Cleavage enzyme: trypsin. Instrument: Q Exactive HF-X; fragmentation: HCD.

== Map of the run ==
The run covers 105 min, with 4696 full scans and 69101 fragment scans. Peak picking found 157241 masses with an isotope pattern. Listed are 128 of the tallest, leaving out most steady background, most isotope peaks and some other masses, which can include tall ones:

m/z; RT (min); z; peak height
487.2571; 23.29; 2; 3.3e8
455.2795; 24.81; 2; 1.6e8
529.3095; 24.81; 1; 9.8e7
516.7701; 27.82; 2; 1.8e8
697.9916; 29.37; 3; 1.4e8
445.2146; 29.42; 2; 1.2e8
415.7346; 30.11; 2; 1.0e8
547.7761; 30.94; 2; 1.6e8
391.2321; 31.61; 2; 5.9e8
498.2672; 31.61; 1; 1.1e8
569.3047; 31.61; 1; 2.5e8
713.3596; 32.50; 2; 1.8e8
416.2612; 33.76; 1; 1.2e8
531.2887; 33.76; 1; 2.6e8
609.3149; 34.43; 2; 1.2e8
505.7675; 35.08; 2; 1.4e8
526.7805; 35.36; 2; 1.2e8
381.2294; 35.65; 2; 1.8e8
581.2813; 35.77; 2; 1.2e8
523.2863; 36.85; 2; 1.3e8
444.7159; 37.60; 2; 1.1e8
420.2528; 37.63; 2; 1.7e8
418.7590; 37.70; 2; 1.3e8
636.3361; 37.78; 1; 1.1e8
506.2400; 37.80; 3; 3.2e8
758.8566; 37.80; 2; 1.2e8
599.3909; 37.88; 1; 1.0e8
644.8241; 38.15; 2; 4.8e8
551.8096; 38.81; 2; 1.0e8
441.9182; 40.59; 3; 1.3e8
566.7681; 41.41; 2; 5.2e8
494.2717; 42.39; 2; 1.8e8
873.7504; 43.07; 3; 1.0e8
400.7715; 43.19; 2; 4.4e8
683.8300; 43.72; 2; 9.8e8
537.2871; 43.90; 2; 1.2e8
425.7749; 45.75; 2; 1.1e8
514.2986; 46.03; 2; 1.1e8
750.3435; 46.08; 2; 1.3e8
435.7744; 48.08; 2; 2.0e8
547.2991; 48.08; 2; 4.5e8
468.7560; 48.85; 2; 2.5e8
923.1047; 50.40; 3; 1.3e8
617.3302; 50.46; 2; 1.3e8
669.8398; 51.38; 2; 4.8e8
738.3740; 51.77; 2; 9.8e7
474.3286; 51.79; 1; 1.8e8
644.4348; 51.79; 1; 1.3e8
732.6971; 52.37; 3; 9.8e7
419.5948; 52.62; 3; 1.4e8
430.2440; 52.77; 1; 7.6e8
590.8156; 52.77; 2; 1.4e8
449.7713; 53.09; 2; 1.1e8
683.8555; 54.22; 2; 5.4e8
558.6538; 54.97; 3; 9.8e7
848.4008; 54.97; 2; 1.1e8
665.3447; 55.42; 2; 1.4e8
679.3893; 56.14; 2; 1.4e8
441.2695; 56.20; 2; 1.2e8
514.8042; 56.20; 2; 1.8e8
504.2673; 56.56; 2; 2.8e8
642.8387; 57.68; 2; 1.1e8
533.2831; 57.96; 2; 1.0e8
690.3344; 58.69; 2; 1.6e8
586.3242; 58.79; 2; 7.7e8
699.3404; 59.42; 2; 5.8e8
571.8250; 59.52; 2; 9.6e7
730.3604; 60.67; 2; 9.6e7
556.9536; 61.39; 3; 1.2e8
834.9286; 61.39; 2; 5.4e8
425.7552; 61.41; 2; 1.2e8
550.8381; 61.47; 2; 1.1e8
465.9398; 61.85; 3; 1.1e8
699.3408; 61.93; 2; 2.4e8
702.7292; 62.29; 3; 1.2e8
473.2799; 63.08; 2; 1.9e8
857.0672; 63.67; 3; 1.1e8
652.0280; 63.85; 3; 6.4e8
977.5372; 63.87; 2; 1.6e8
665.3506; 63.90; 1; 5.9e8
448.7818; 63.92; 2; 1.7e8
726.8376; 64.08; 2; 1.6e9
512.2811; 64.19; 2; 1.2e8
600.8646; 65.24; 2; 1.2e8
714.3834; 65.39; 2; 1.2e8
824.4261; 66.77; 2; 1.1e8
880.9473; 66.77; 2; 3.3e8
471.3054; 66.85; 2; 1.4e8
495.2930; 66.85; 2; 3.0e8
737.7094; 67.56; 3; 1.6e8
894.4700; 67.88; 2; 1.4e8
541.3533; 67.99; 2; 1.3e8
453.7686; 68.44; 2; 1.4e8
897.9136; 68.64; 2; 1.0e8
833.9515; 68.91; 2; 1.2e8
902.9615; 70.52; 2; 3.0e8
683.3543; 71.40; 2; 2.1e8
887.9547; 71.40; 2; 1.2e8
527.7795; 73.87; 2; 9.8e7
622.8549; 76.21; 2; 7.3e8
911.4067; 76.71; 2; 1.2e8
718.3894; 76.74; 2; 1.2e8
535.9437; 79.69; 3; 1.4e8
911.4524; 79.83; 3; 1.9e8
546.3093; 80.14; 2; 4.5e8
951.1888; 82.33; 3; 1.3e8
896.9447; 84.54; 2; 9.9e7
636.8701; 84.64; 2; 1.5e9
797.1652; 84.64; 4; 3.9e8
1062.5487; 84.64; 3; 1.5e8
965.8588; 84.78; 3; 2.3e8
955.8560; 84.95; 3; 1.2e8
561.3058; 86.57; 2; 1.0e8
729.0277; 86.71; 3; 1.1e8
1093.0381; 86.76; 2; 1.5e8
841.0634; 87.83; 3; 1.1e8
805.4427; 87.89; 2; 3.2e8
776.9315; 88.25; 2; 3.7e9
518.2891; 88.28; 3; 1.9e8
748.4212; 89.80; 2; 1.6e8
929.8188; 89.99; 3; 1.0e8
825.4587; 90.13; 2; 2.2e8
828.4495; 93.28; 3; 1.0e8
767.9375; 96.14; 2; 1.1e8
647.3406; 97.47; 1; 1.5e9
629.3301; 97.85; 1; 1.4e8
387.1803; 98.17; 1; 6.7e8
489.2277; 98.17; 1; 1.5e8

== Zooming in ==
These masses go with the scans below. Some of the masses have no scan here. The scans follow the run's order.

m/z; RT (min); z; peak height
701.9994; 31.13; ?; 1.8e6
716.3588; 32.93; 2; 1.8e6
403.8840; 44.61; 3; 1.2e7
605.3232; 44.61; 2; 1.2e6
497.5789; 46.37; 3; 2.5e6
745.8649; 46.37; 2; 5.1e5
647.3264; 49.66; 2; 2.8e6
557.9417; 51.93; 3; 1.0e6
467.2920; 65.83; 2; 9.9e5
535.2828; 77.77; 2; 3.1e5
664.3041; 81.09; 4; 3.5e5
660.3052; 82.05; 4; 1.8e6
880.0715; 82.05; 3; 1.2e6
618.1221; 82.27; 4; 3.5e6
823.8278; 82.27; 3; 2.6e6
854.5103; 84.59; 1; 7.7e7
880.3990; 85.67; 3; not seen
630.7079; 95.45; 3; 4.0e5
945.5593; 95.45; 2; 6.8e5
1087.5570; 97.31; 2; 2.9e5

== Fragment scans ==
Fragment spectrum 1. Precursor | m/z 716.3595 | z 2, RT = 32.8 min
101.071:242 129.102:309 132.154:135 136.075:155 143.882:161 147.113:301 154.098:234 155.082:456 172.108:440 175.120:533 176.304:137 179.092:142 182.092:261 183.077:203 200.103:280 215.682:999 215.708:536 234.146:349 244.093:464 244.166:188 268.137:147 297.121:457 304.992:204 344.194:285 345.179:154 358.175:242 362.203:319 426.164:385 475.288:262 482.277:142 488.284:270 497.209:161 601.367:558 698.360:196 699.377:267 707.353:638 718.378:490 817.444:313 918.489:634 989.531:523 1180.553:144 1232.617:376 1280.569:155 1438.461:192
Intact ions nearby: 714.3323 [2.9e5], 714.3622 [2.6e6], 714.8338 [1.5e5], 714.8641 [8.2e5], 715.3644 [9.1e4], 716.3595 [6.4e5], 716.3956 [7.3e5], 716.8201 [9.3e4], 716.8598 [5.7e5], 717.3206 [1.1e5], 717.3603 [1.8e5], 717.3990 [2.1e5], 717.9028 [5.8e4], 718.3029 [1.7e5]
Leading candidate: QANEATVNEIQSK [confident]
Fragment annotation: a1 at 101.071, y1-H2O at 129.102, y1 at 147.113, a2 at 172.108, b2-H2O at 182.092, b2-NH3 at 183.077, b2 at 200.103, y2 at 234.146, internal-NE at 244.093, b3-NH3 at 297.121, y3-H2O at 344.194, y3-NH3 at 345.179, y3 at 362.203, b4-NH3 at 426.164, y4 at 475.288, precursor-H2O++ at 707.353, y6 at 718.378, y7 at 817.444, y8 at 918.489, y9 at 989.531, b11-H2O at 1180.553, y11 at 1232.617

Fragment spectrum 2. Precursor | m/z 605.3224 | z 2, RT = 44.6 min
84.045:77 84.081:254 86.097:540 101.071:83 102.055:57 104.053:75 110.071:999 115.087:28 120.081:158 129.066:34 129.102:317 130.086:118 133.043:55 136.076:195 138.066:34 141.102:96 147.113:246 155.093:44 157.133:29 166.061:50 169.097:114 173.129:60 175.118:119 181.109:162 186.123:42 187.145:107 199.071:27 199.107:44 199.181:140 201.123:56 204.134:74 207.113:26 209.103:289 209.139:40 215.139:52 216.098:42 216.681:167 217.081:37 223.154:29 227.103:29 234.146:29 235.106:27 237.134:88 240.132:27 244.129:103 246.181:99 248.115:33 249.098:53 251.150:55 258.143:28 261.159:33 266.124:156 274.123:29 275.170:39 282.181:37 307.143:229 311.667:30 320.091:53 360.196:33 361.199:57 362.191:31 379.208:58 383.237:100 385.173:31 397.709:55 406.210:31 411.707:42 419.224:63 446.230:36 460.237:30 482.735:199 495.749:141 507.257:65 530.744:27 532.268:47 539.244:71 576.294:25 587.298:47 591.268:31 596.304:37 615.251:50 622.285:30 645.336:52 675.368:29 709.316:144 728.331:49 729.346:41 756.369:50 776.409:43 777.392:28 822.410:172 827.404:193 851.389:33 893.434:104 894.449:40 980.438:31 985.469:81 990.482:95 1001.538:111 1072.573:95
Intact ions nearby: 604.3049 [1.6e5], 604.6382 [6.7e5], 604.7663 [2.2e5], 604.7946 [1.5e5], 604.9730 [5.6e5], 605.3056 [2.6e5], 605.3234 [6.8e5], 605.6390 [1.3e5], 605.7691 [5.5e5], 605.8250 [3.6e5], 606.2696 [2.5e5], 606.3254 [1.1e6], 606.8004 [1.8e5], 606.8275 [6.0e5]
Leading candidate: HAGSFDIVHVK [confident]
Fragment annotation: Imm-K-NH3 at 84.081, Imm-L/I at 86.097, internal-AG-CO at 101.071, Imm-H at 110.071, Imm-F at 120.081, internal-AG at 129.066, y1-H2O at 129.102, y1-NH3 at 130.086, y1 at 147.113, a2 at 181.109, internal-SF-CO at 207.113, b2 at 209.103, internal-VH-CO at 209.139, internal-AGS at 216.098, internal-SF at 235.106, internal-VH at 237.134, y2 at 246.181, b3-H2O at 248.115, b3 at 266.124, y3 at 383.237, b9++ at 482.735, b10++ at 532.268, b6 at 615.251, b7 at 728.331, b8 at 827.404, y9 at 1001.538, y10 at 1072.573

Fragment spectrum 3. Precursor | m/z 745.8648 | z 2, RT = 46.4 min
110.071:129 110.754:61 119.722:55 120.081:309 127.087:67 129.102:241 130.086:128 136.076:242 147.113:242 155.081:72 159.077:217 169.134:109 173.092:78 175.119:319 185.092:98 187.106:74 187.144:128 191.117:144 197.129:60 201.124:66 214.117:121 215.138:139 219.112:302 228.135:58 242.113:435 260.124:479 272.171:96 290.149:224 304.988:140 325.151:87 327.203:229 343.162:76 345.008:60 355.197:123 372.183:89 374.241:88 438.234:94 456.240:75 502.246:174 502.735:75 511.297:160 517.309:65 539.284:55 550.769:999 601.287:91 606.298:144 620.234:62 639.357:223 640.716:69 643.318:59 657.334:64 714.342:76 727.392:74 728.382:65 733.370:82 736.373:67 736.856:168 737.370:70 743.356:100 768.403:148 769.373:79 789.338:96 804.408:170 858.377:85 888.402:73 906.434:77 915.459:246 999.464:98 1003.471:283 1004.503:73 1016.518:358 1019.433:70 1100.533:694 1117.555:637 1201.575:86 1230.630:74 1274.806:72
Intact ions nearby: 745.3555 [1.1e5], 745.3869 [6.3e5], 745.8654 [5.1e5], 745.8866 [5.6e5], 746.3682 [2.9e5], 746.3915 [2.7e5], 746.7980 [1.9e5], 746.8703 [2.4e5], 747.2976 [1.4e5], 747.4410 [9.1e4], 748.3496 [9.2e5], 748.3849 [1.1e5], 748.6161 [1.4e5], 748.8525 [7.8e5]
Leading candidate: FAATPPYHGTLC[Carbamidomethyl]R [confident]
Fragment annotation: Imm-H at 110.071, Imm-F at 120.081, Imm-Y at 136.076, y1 at 175.119, a2 at 191.117, b2 at 219.112, b3 at 290.149, y6++ at 372.183, y8++ at 502.246, y9++ at 550.769, y10++ at 601.287, y5 at 606.298, precursor-H2O++ at 736.856, y6 at 743.356, y7-H2O at 888.402, y7 at 906.434, y8 at 1003.471, y9 at 1100.533, y10 at 1201.575

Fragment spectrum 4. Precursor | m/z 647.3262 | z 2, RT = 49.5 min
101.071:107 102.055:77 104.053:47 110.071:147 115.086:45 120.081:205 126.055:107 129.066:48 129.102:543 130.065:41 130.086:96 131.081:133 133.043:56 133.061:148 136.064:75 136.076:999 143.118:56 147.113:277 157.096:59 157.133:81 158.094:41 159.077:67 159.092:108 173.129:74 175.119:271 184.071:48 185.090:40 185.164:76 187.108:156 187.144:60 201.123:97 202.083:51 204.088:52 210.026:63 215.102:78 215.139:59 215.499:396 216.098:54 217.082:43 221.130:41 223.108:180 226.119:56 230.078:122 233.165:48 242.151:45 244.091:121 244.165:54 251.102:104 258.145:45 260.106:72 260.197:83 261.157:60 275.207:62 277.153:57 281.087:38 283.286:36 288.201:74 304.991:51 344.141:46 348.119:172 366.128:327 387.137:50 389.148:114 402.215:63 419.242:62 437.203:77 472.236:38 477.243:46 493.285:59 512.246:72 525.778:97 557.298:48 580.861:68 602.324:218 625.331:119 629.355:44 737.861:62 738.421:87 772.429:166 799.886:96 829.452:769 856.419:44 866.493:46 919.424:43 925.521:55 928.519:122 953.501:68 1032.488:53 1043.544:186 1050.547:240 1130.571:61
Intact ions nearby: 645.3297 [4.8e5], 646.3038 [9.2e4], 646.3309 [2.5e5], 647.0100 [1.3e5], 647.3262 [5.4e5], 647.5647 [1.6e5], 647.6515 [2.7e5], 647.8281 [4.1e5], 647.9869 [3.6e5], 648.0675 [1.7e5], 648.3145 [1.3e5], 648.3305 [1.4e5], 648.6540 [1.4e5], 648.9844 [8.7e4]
Leading candidate: YSDVGGLGEQIR [confident]
Fragment annotation: Imm-Q at 101.071, Imm-E at 102.055, Imm-Y at 136.076, y1-NH3 at 158.094, y1 at 175.119, a2 at 223.108, b2 at 251.102, y2 at 288.201, b3-H2O at 348.119, b3 at 366.128, y5 at 602.324, y7 at 772.429, y8 at 829.452, y9 at 928.519, y10 at 1043.544, y11 at 1130.571

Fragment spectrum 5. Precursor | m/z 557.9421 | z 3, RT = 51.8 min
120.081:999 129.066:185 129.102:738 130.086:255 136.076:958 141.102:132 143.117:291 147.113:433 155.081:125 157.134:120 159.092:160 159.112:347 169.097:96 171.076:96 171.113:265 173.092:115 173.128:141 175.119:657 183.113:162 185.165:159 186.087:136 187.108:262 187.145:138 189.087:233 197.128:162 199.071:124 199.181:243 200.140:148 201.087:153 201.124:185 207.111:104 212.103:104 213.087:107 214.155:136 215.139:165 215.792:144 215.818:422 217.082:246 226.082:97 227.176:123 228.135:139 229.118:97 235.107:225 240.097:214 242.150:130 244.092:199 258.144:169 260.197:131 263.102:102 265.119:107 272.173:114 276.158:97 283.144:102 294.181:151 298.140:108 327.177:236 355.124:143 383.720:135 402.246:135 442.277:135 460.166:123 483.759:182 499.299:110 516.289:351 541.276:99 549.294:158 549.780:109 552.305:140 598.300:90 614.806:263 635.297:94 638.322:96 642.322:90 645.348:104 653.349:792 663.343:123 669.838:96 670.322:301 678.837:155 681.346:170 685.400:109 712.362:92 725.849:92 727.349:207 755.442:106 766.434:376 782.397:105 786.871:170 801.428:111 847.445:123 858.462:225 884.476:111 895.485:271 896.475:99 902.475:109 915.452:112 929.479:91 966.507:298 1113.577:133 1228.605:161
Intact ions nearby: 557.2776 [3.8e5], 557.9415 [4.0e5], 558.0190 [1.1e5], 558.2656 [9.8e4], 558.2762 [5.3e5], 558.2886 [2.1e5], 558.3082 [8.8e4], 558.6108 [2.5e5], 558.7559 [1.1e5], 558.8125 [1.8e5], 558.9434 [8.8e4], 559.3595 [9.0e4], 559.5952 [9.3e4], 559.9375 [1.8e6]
Leading candidate: no confident match

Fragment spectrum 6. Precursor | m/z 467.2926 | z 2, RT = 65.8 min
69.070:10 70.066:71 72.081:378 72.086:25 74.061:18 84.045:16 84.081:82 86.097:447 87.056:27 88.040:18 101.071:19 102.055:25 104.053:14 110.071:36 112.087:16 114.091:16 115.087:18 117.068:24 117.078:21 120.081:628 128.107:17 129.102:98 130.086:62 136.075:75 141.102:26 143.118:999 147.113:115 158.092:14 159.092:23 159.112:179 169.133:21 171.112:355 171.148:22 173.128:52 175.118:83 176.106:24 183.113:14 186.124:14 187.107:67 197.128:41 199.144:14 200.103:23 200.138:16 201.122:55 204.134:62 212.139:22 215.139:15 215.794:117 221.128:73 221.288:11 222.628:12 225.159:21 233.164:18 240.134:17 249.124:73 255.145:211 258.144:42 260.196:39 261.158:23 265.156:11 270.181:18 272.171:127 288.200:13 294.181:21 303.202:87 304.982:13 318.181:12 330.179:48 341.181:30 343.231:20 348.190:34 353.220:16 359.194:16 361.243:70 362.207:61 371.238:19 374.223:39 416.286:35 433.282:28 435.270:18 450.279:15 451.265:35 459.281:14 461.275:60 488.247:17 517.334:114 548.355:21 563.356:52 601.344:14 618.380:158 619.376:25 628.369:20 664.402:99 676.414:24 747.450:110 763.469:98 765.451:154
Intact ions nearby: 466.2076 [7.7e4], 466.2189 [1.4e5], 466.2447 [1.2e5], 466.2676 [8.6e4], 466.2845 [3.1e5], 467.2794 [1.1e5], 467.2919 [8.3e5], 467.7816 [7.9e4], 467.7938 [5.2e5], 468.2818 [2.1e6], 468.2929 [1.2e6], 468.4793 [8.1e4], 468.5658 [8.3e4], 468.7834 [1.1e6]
Leading candidate: AVVTFLVGK [confident]
Fragment annotation: Imm-V at 72.081, Imm-T at 74.061, Imm-K-NH3 at 84.081, Imm-L/I at 86.097, Imm-F at 120.081, y1-H2O at 129.102, y1-NH3 at 130.086, a2 at 143.118, y1 at 147.113, b2 at 171.112, internal-VV-CO at 171.148, internal-VT-CO at 173.128, internal-VT-H2O at 183.113, y2-H2O at 186.124, y2-NH3 at 187.107, internal-VV at 199.144, internal-VT at 201.122, y2 at 204.134, internal-TF-CO at 221.128, internal-FL-CO at 233.164, internal-TF at 249.124, internal-FL at 261.158, b3 at 270.181, y3 at 303.202, internal-VTF-H2O at 330.179, internal-VTF at 348.190, b4-H2O at 353.220, internal-TFL at 362.207, y4 at 416.286, internal-VTFL at 461.275, y5 at 563.356, y6 at 664.402, y7 at 763.469

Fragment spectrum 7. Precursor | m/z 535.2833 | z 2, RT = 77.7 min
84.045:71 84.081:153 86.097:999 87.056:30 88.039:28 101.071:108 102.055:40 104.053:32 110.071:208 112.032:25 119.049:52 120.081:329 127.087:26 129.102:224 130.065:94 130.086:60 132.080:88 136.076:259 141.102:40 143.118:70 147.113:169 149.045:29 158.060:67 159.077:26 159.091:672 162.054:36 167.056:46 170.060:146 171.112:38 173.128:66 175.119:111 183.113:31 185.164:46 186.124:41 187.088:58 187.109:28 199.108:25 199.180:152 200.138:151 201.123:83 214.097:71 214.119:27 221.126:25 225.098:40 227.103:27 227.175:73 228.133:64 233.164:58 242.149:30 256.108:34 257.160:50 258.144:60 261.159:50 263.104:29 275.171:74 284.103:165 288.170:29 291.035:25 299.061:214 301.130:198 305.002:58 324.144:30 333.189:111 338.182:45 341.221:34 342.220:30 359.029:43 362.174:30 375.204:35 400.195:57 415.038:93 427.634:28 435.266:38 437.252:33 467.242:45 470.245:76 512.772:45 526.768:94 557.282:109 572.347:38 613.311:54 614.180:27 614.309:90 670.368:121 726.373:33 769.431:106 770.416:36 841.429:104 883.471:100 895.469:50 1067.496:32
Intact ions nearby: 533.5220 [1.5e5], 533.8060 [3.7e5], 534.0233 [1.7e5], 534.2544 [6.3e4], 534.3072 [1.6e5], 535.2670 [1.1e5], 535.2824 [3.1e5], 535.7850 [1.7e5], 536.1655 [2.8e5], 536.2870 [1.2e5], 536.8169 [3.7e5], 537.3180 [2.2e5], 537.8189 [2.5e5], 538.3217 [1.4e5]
Leading candidate: WNVLSHWK [confident]
Fragment annotation: Imm-K-NH3 at 84.081, Imm-L/I at 86.097, Imm-N at 87.056, Imm-H at 110.071, y1-H2O at 129.102, y1-NH3 at 130.086, y1 at 147.113, Imm-W at 159.091, b2-NH3 at 284.103, b2 at 301.130, y2 at 333.189, internal-LSH at 338.182, b3 at 400.195, y3 at 470.245, precursor-NH3++ at 526.768, y4 at 557.282, y5 at 670.368, y6 at 769.431, y7 at 883.471

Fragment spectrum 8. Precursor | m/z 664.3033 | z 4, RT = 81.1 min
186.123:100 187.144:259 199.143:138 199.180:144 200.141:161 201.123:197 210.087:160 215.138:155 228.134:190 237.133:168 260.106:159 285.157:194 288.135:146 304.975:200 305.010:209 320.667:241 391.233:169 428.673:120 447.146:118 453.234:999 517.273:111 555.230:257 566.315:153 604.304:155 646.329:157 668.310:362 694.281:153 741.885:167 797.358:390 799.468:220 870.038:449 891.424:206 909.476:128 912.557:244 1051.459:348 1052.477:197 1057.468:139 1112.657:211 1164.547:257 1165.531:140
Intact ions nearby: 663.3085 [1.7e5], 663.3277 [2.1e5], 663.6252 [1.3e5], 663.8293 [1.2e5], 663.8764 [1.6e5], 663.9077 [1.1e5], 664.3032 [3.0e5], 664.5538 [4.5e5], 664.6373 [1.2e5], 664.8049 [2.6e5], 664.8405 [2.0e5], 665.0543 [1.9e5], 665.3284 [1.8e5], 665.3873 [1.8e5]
Leading candidate: M[Oxidation]VHNGIEYGDMQVIC[Carbamidomethyl]EAYHLMK [likely]; or MVH[Oxidation]NGIEYGDMQVIC[Carbamidomethyl]EAYHLMK [unlikely]
Fragment annotation for the first candidate: y3 at 391.233, b5 at 555.230, b6 at 668.310, b7 at 797.358, y7 at 891.424, y8 at 1051.459, y9 at 1164.547

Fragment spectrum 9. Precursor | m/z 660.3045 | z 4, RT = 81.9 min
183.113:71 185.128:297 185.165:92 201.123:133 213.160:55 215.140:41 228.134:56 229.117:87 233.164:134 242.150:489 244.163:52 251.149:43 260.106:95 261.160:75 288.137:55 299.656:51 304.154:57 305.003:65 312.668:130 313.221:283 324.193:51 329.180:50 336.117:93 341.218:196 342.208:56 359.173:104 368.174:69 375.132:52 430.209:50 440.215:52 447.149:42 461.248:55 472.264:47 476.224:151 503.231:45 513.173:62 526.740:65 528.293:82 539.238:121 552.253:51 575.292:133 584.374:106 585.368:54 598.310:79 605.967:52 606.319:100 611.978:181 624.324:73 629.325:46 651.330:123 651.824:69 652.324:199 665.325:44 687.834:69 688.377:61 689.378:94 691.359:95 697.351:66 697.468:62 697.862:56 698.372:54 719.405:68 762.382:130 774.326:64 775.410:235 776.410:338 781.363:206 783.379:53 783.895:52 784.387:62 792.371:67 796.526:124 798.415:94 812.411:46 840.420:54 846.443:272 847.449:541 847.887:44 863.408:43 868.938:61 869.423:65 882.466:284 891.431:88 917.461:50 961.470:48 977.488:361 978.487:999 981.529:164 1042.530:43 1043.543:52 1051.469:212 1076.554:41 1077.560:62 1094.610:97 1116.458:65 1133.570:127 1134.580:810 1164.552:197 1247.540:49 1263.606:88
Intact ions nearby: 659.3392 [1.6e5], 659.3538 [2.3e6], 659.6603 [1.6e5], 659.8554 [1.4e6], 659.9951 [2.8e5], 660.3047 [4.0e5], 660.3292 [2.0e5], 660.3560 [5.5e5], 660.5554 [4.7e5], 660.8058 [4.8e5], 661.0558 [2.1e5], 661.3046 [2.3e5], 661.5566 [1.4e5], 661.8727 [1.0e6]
Leading candidate: MVHNGIEYGDMQVIC[Carbamidomethyl]EAYHLMK [probable]
Fragment annotation: b3 at 368.174, y4 at 528.293, b5 at 539.238, a6 at 624.324, b6 at 652.324, y11-NH3++ at 687.834, y5 at 691.359, y6 at 762.382, b7 at 781.363, y14++ at 847.887, y7 at 891.431, y8 at 1051.469, b10 at 1116.458, y9 at 1164.552, y10 at 1263.606

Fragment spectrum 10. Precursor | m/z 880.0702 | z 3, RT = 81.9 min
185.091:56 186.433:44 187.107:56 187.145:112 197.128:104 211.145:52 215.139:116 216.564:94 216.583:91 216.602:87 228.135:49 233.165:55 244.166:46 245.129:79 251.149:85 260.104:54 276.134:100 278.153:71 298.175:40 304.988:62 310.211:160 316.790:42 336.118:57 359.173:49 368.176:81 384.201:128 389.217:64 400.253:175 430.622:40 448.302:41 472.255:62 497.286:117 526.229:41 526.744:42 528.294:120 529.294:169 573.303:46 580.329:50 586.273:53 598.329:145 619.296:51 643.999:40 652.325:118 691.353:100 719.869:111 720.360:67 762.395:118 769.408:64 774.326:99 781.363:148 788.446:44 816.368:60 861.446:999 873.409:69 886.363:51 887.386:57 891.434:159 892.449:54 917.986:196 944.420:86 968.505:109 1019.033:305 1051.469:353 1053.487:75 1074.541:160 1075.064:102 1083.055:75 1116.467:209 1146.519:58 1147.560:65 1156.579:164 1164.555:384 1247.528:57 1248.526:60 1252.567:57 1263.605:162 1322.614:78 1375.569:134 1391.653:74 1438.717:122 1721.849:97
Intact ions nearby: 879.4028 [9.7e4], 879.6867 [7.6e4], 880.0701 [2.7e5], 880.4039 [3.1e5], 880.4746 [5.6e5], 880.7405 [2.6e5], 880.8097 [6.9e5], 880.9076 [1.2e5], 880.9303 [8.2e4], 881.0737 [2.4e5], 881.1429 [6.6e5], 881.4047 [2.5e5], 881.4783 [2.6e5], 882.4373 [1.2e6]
Same neutral mass as scan 9, in a different charge state and at about the same time. Shared peaks include that scan's b10, y4, y5, y6, y7, y8, y9 and y10.
Leading candidate: MVHNGIEYGDMQVIC[Carbamidomethyl]EAYHLMK [confident]
Fragment annotation: y2 at 278.153, internal-YGD at 336.118, internal-MQV at 359.173, b3 at 368.176, internal-MQVI at 472.255, y8++ at 526.229, y4 at 528.294, b6 at 652.325, y5 at 691.353, y6 at 762.395, b7 at 781.363, y7-H2O at 873.409, y7 at 891.434, b8 at 944.420, y8 at 1051.469, b10 at 1116.467, y9-H2O at 1146.519, y9 at 1164.555, b11 at 1247.528, b11 isotope at 1248.526, y10 at 1263.605, b12 at 1375.569, y11 at 1391.653

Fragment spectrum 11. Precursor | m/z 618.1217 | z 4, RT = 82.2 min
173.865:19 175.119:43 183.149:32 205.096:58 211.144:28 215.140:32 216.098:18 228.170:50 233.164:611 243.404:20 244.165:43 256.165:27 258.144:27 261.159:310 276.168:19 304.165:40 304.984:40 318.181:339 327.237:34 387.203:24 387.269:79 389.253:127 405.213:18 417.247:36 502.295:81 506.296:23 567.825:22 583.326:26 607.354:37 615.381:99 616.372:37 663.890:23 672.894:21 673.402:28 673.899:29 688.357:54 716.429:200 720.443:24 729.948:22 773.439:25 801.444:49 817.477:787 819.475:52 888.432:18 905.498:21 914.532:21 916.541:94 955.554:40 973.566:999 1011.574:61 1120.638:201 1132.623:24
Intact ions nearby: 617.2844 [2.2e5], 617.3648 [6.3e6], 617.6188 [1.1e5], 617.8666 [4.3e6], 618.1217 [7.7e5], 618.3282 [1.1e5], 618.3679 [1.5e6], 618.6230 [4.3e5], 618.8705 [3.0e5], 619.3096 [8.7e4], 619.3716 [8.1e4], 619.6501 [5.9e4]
Leading candidate: VKVPVVGGHSGITILPLLSQTQPK with an M+1 precursor [probable]
Fragment annotation: b2-NH3 at 211.144, b2 at 228.170, y2 at 244.165, internal-VVG at 256.165, internal-SGI at 258.144, b3 at 327.237, y9++ at 506.296, y5-H2O at 583.326, b13-H2O++ at 607.354, b13++ at 616.372, b14-H2O++ at 663.890, b14++ at 672.894, y6 at 688.357, b15-H2O++ at 720.443, y7 at 801.444, y8 at 914.532, y19++ at 973.566, y9 at 1011.574

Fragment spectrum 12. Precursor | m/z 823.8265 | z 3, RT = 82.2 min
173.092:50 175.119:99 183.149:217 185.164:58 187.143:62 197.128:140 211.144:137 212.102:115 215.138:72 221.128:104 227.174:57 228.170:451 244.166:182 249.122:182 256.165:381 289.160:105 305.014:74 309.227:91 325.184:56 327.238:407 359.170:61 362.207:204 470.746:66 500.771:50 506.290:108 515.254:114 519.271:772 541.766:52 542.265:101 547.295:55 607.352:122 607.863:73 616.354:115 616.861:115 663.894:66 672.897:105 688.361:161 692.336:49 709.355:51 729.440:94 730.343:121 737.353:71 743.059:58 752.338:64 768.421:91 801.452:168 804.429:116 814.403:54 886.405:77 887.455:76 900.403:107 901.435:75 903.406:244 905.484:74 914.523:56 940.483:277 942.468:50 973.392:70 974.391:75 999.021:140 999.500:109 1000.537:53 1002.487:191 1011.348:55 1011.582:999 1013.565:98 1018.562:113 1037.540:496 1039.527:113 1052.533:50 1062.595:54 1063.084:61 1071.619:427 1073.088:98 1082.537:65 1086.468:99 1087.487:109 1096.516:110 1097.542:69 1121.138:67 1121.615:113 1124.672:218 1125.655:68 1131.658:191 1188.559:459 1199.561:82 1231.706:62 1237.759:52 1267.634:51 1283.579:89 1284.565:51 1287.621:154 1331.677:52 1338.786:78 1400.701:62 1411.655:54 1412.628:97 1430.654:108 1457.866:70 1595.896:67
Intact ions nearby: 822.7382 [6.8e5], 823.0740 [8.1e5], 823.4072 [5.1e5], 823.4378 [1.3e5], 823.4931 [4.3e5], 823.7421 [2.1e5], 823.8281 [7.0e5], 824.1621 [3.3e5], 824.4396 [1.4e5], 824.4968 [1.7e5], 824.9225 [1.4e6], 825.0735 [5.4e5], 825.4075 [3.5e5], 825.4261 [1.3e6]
Leading candidate: VKVPVVGGHSGITILPLLSQTQPK with an M+1 precursor [probable]
Fragment annotation: b2-NH3 at 211.144, b2 at 228.170, y2 at 244.166, internal-VVG at 256.165, b3-H2O at 309.227, b3 at 327.238, b11-NH3++ at 500.771, y9++ at 506.290, internal-PVVGGH at 547.295, b13-H2O++ at 607.352, b13++ at 616.354, b13++ isotope at 616.861, b14-H2O++ at 663.894, b14++ at 672.897, y6 at 688.361, b15++ at 729.440, y7 at 801.452, y8 at 914.523, b11-NH3 at 1000.537, y9 at 1011.582, y21-H2O++ at 1062.595, y21-NH3++ at 1063.084, y21++ at 1071.619, y22++ at 1121.138, y10 at 1124.672, b13 at 1231.706, y11 at 1237.759, y12 at 1338.786, b15 at 1457.866

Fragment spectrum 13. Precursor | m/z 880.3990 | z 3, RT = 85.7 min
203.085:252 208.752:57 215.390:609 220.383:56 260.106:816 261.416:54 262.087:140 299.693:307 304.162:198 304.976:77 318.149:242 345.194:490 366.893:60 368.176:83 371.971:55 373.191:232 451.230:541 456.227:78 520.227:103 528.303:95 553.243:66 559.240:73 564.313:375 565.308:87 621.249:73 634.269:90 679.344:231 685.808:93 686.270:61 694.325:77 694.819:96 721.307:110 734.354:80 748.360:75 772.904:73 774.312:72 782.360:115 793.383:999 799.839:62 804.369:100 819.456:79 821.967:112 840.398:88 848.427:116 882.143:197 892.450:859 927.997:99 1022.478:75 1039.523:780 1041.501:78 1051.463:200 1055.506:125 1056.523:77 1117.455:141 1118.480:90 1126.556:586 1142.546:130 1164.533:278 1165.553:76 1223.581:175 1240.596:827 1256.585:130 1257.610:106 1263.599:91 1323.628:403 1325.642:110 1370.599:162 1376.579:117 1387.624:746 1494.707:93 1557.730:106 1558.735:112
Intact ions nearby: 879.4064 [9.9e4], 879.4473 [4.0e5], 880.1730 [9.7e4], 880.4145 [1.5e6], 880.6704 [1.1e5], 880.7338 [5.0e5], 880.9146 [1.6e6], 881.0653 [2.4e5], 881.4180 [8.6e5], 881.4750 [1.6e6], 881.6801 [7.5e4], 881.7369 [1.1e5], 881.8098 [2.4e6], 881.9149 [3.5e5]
Leading candidate: MVHN[Deamidated]GIEYGDMQVIC[Carbamidomethyl]EAYHLMK [unlikely]
Fragment annotation: b6-H2O++ at 318.149, b3 at 368.176, y6-NH3++ at 373.191, y4 at 528.303, b10++ at 559.240, b7 at 782.360, y8 at 1051.463, b10 at 1117.455, y9 at 1164.533, y10 at 1263.599, b12 at 1376.579

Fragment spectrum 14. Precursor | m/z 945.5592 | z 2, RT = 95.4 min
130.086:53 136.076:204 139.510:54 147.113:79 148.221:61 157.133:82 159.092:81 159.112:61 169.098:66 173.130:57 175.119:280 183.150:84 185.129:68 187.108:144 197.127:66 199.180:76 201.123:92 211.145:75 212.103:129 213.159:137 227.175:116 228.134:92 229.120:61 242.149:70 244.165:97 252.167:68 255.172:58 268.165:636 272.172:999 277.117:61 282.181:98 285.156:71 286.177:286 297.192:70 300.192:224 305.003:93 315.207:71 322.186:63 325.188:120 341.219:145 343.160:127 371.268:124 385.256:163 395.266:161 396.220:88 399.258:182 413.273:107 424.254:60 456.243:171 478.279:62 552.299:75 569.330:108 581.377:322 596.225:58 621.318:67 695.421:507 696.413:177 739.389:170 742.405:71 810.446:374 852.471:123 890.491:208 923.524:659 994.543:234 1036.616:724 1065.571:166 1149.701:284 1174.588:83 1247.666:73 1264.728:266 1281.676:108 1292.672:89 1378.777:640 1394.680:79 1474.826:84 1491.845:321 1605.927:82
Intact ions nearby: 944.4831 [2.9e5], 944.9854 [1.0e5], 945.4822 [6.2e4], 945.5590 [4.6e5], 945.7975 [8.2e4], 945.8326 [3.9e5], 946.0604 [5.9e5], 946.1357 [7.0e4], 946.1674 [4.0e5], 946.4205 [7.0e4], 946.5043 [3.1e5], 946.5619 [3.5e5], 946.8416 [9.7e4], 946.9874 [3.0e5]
Leading candidate: VSVLLNDILLDNPVIPR [confident]
Fragment annotation: a2 at 159.112, b2-H2O at 169.098, y1 at 175.119, internal-IP-CO at 183.150, b2 at 187.108, internal-PV at 197.127, internal-LL-CO at 199.180, internal-DI-CO at 201.123, internal-IP at 211.145, internal-NP at 212.103, internal-VL at 213.159, internal-LL at 227.175, internal-LN at 228.134, internal-DI at 229.120, b3-H2O at 268.165, y2 at 272.172, internal-SVL-H2O at 282.181, b3 at 286.177, internal-SVL at 300.192, internal-LLN at 341.219, internal-LND at 343.160, a4 at 371.268, y3 at 385.256, b4 at 399.258, internal-SVLL at 413.273, internal-NPVI at 424.254, internal-LLND at 456.243, y5 at 581.377, y6 at 695.421, y7 at 810.446, y8 at 923.524, y9 at 1036.616, y10 at 1149.701, y11 at 1264.728, y12 at 1378.777, y13-NH3 at 1474.826, y13 at 1491.845

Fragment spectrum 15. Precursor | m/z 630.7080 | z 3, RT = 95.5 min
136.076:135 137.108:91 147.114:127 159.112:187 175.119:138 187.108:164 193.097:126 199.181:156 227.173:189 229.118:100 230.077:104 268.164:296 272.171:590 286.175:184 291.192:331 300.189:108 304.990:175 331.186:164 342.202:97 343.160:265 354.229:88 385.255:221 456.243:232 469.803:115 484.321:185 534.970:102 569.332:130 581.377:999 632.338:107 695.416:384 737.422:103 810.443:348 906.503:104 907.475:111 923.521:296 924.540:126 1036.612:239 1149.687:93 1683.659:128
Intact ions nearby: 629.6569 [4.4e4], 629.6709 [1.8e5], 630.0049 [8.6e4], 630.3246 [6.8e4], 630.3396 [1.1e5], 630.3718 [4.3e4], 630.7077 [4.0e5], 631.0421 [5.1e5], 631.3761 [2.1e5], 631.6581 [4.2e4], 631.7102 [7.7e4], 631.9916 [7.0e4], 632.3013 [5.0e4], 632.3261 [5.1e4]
The same neutral mass as scan 14, in a different charge state and at about the same time. Shared peaks include that scan's y2, y3, y5, y6, y7, y8, y9 and y10.
Leading candidate: VSVLLNDILLDNPVIPR [confident]
Fragment annotation: a2 at 159.112, y1 at 175.119, b2 at 187.108, internal-LL-CO at 199.181, internal-LL at 227.173, internal-DI at 229.118, internal-ND at 230.077, b3-H2O at 268.164, y2 at 272.171, b3 at 286.175, y5++ at 291.192, internal-SVL at 300.189, internal-DIL at 342.202, internal-LND at 343.160, y3 at 385.255, internal-LLND at 456.243, y4 at 484.321, y5 at 581.377, y6 at 695.416, y13-H2O++ at 737.422, y7 at 810.443, y8-NH3 at 906.503, y8 at 923.521, y9 at 1036.612, y10 at 1149.687

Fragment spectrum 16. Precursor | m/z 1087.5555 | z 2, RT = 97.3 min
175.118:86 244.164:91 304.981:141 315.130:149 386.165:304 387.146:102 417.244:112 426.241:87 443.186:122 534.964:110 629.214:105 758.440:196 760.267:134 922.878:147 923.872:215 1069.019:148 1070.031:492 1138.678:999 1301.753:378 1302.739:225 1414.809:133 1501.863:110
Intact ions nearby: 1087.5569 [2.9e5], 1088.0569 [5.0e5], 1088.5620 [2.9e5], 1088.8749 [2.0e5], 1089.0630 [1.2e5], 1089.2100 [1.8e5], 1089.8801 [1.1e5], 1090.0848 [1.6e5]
Leading candidate: [Acetyl]-ASNAGDDSLYPIAVLIDELR [confident]
Fragment annotation: y1 at 175.118, b3 at 315.130, b4 at 386.165, y3 at 417.244, b5 at 443.186, y6 at 758.440, b8 at 760.267, y10 at 1138.678, y11 at 1301.753, y12 at 1414.809, y13 at 1501.863

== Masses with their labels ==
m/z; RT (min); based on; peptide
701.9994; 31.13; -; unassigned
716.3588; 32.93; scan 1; QANEATVNEIQSK
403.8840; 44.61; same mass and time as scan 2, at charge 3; HAGSFDIVHVK
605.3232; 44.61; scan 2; HAGSFDIVHVK
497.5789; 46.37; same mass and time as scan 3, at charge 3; FAATPPYHGTLC[Carbamidomethyl]R
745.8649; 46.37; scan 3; FAATPPYHGTLC[Carbamidomethyl]R
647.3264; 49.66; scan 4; YSDVGGLGEQIR
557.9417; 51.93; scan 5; unassigned
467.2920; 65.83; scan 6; AVVTFLVGK
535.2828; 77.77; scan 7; WNVLSHWK
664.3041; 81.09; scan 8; M[Oxidation]VHNGIEYGDMQVIC[Carbamidomethyl]EAYHLMK (site uncertain)
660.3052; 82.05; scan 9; MVHNGIEYGDMQVIC[Carbamidomethyl]EAYHLMK
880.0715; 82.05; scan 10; MVHNGIEYGDMQVIC[Carbamidomethyl]EAYHLMK
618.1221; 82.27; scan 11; VKVPVVGGHSGITILPLLSQTQPK with an M+1 precursor
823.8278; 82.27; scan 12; VKVPVVGGHSGITILPLLSQTQPK with an M+1 precursor
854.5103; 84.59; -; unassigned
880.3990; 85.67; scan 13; MVHN[Deamidated]GIEYGDMQVIC[Carbamidomethyl]EAYHLMK (only a guess)
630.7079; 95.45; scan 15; VSVLLNDILLDNPVIPR
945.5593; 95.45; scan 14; VSVLLNDILLDNPVIPR
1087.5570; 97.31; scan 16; [Acetyl]-ASNAGDDSLYPIAVLIDELR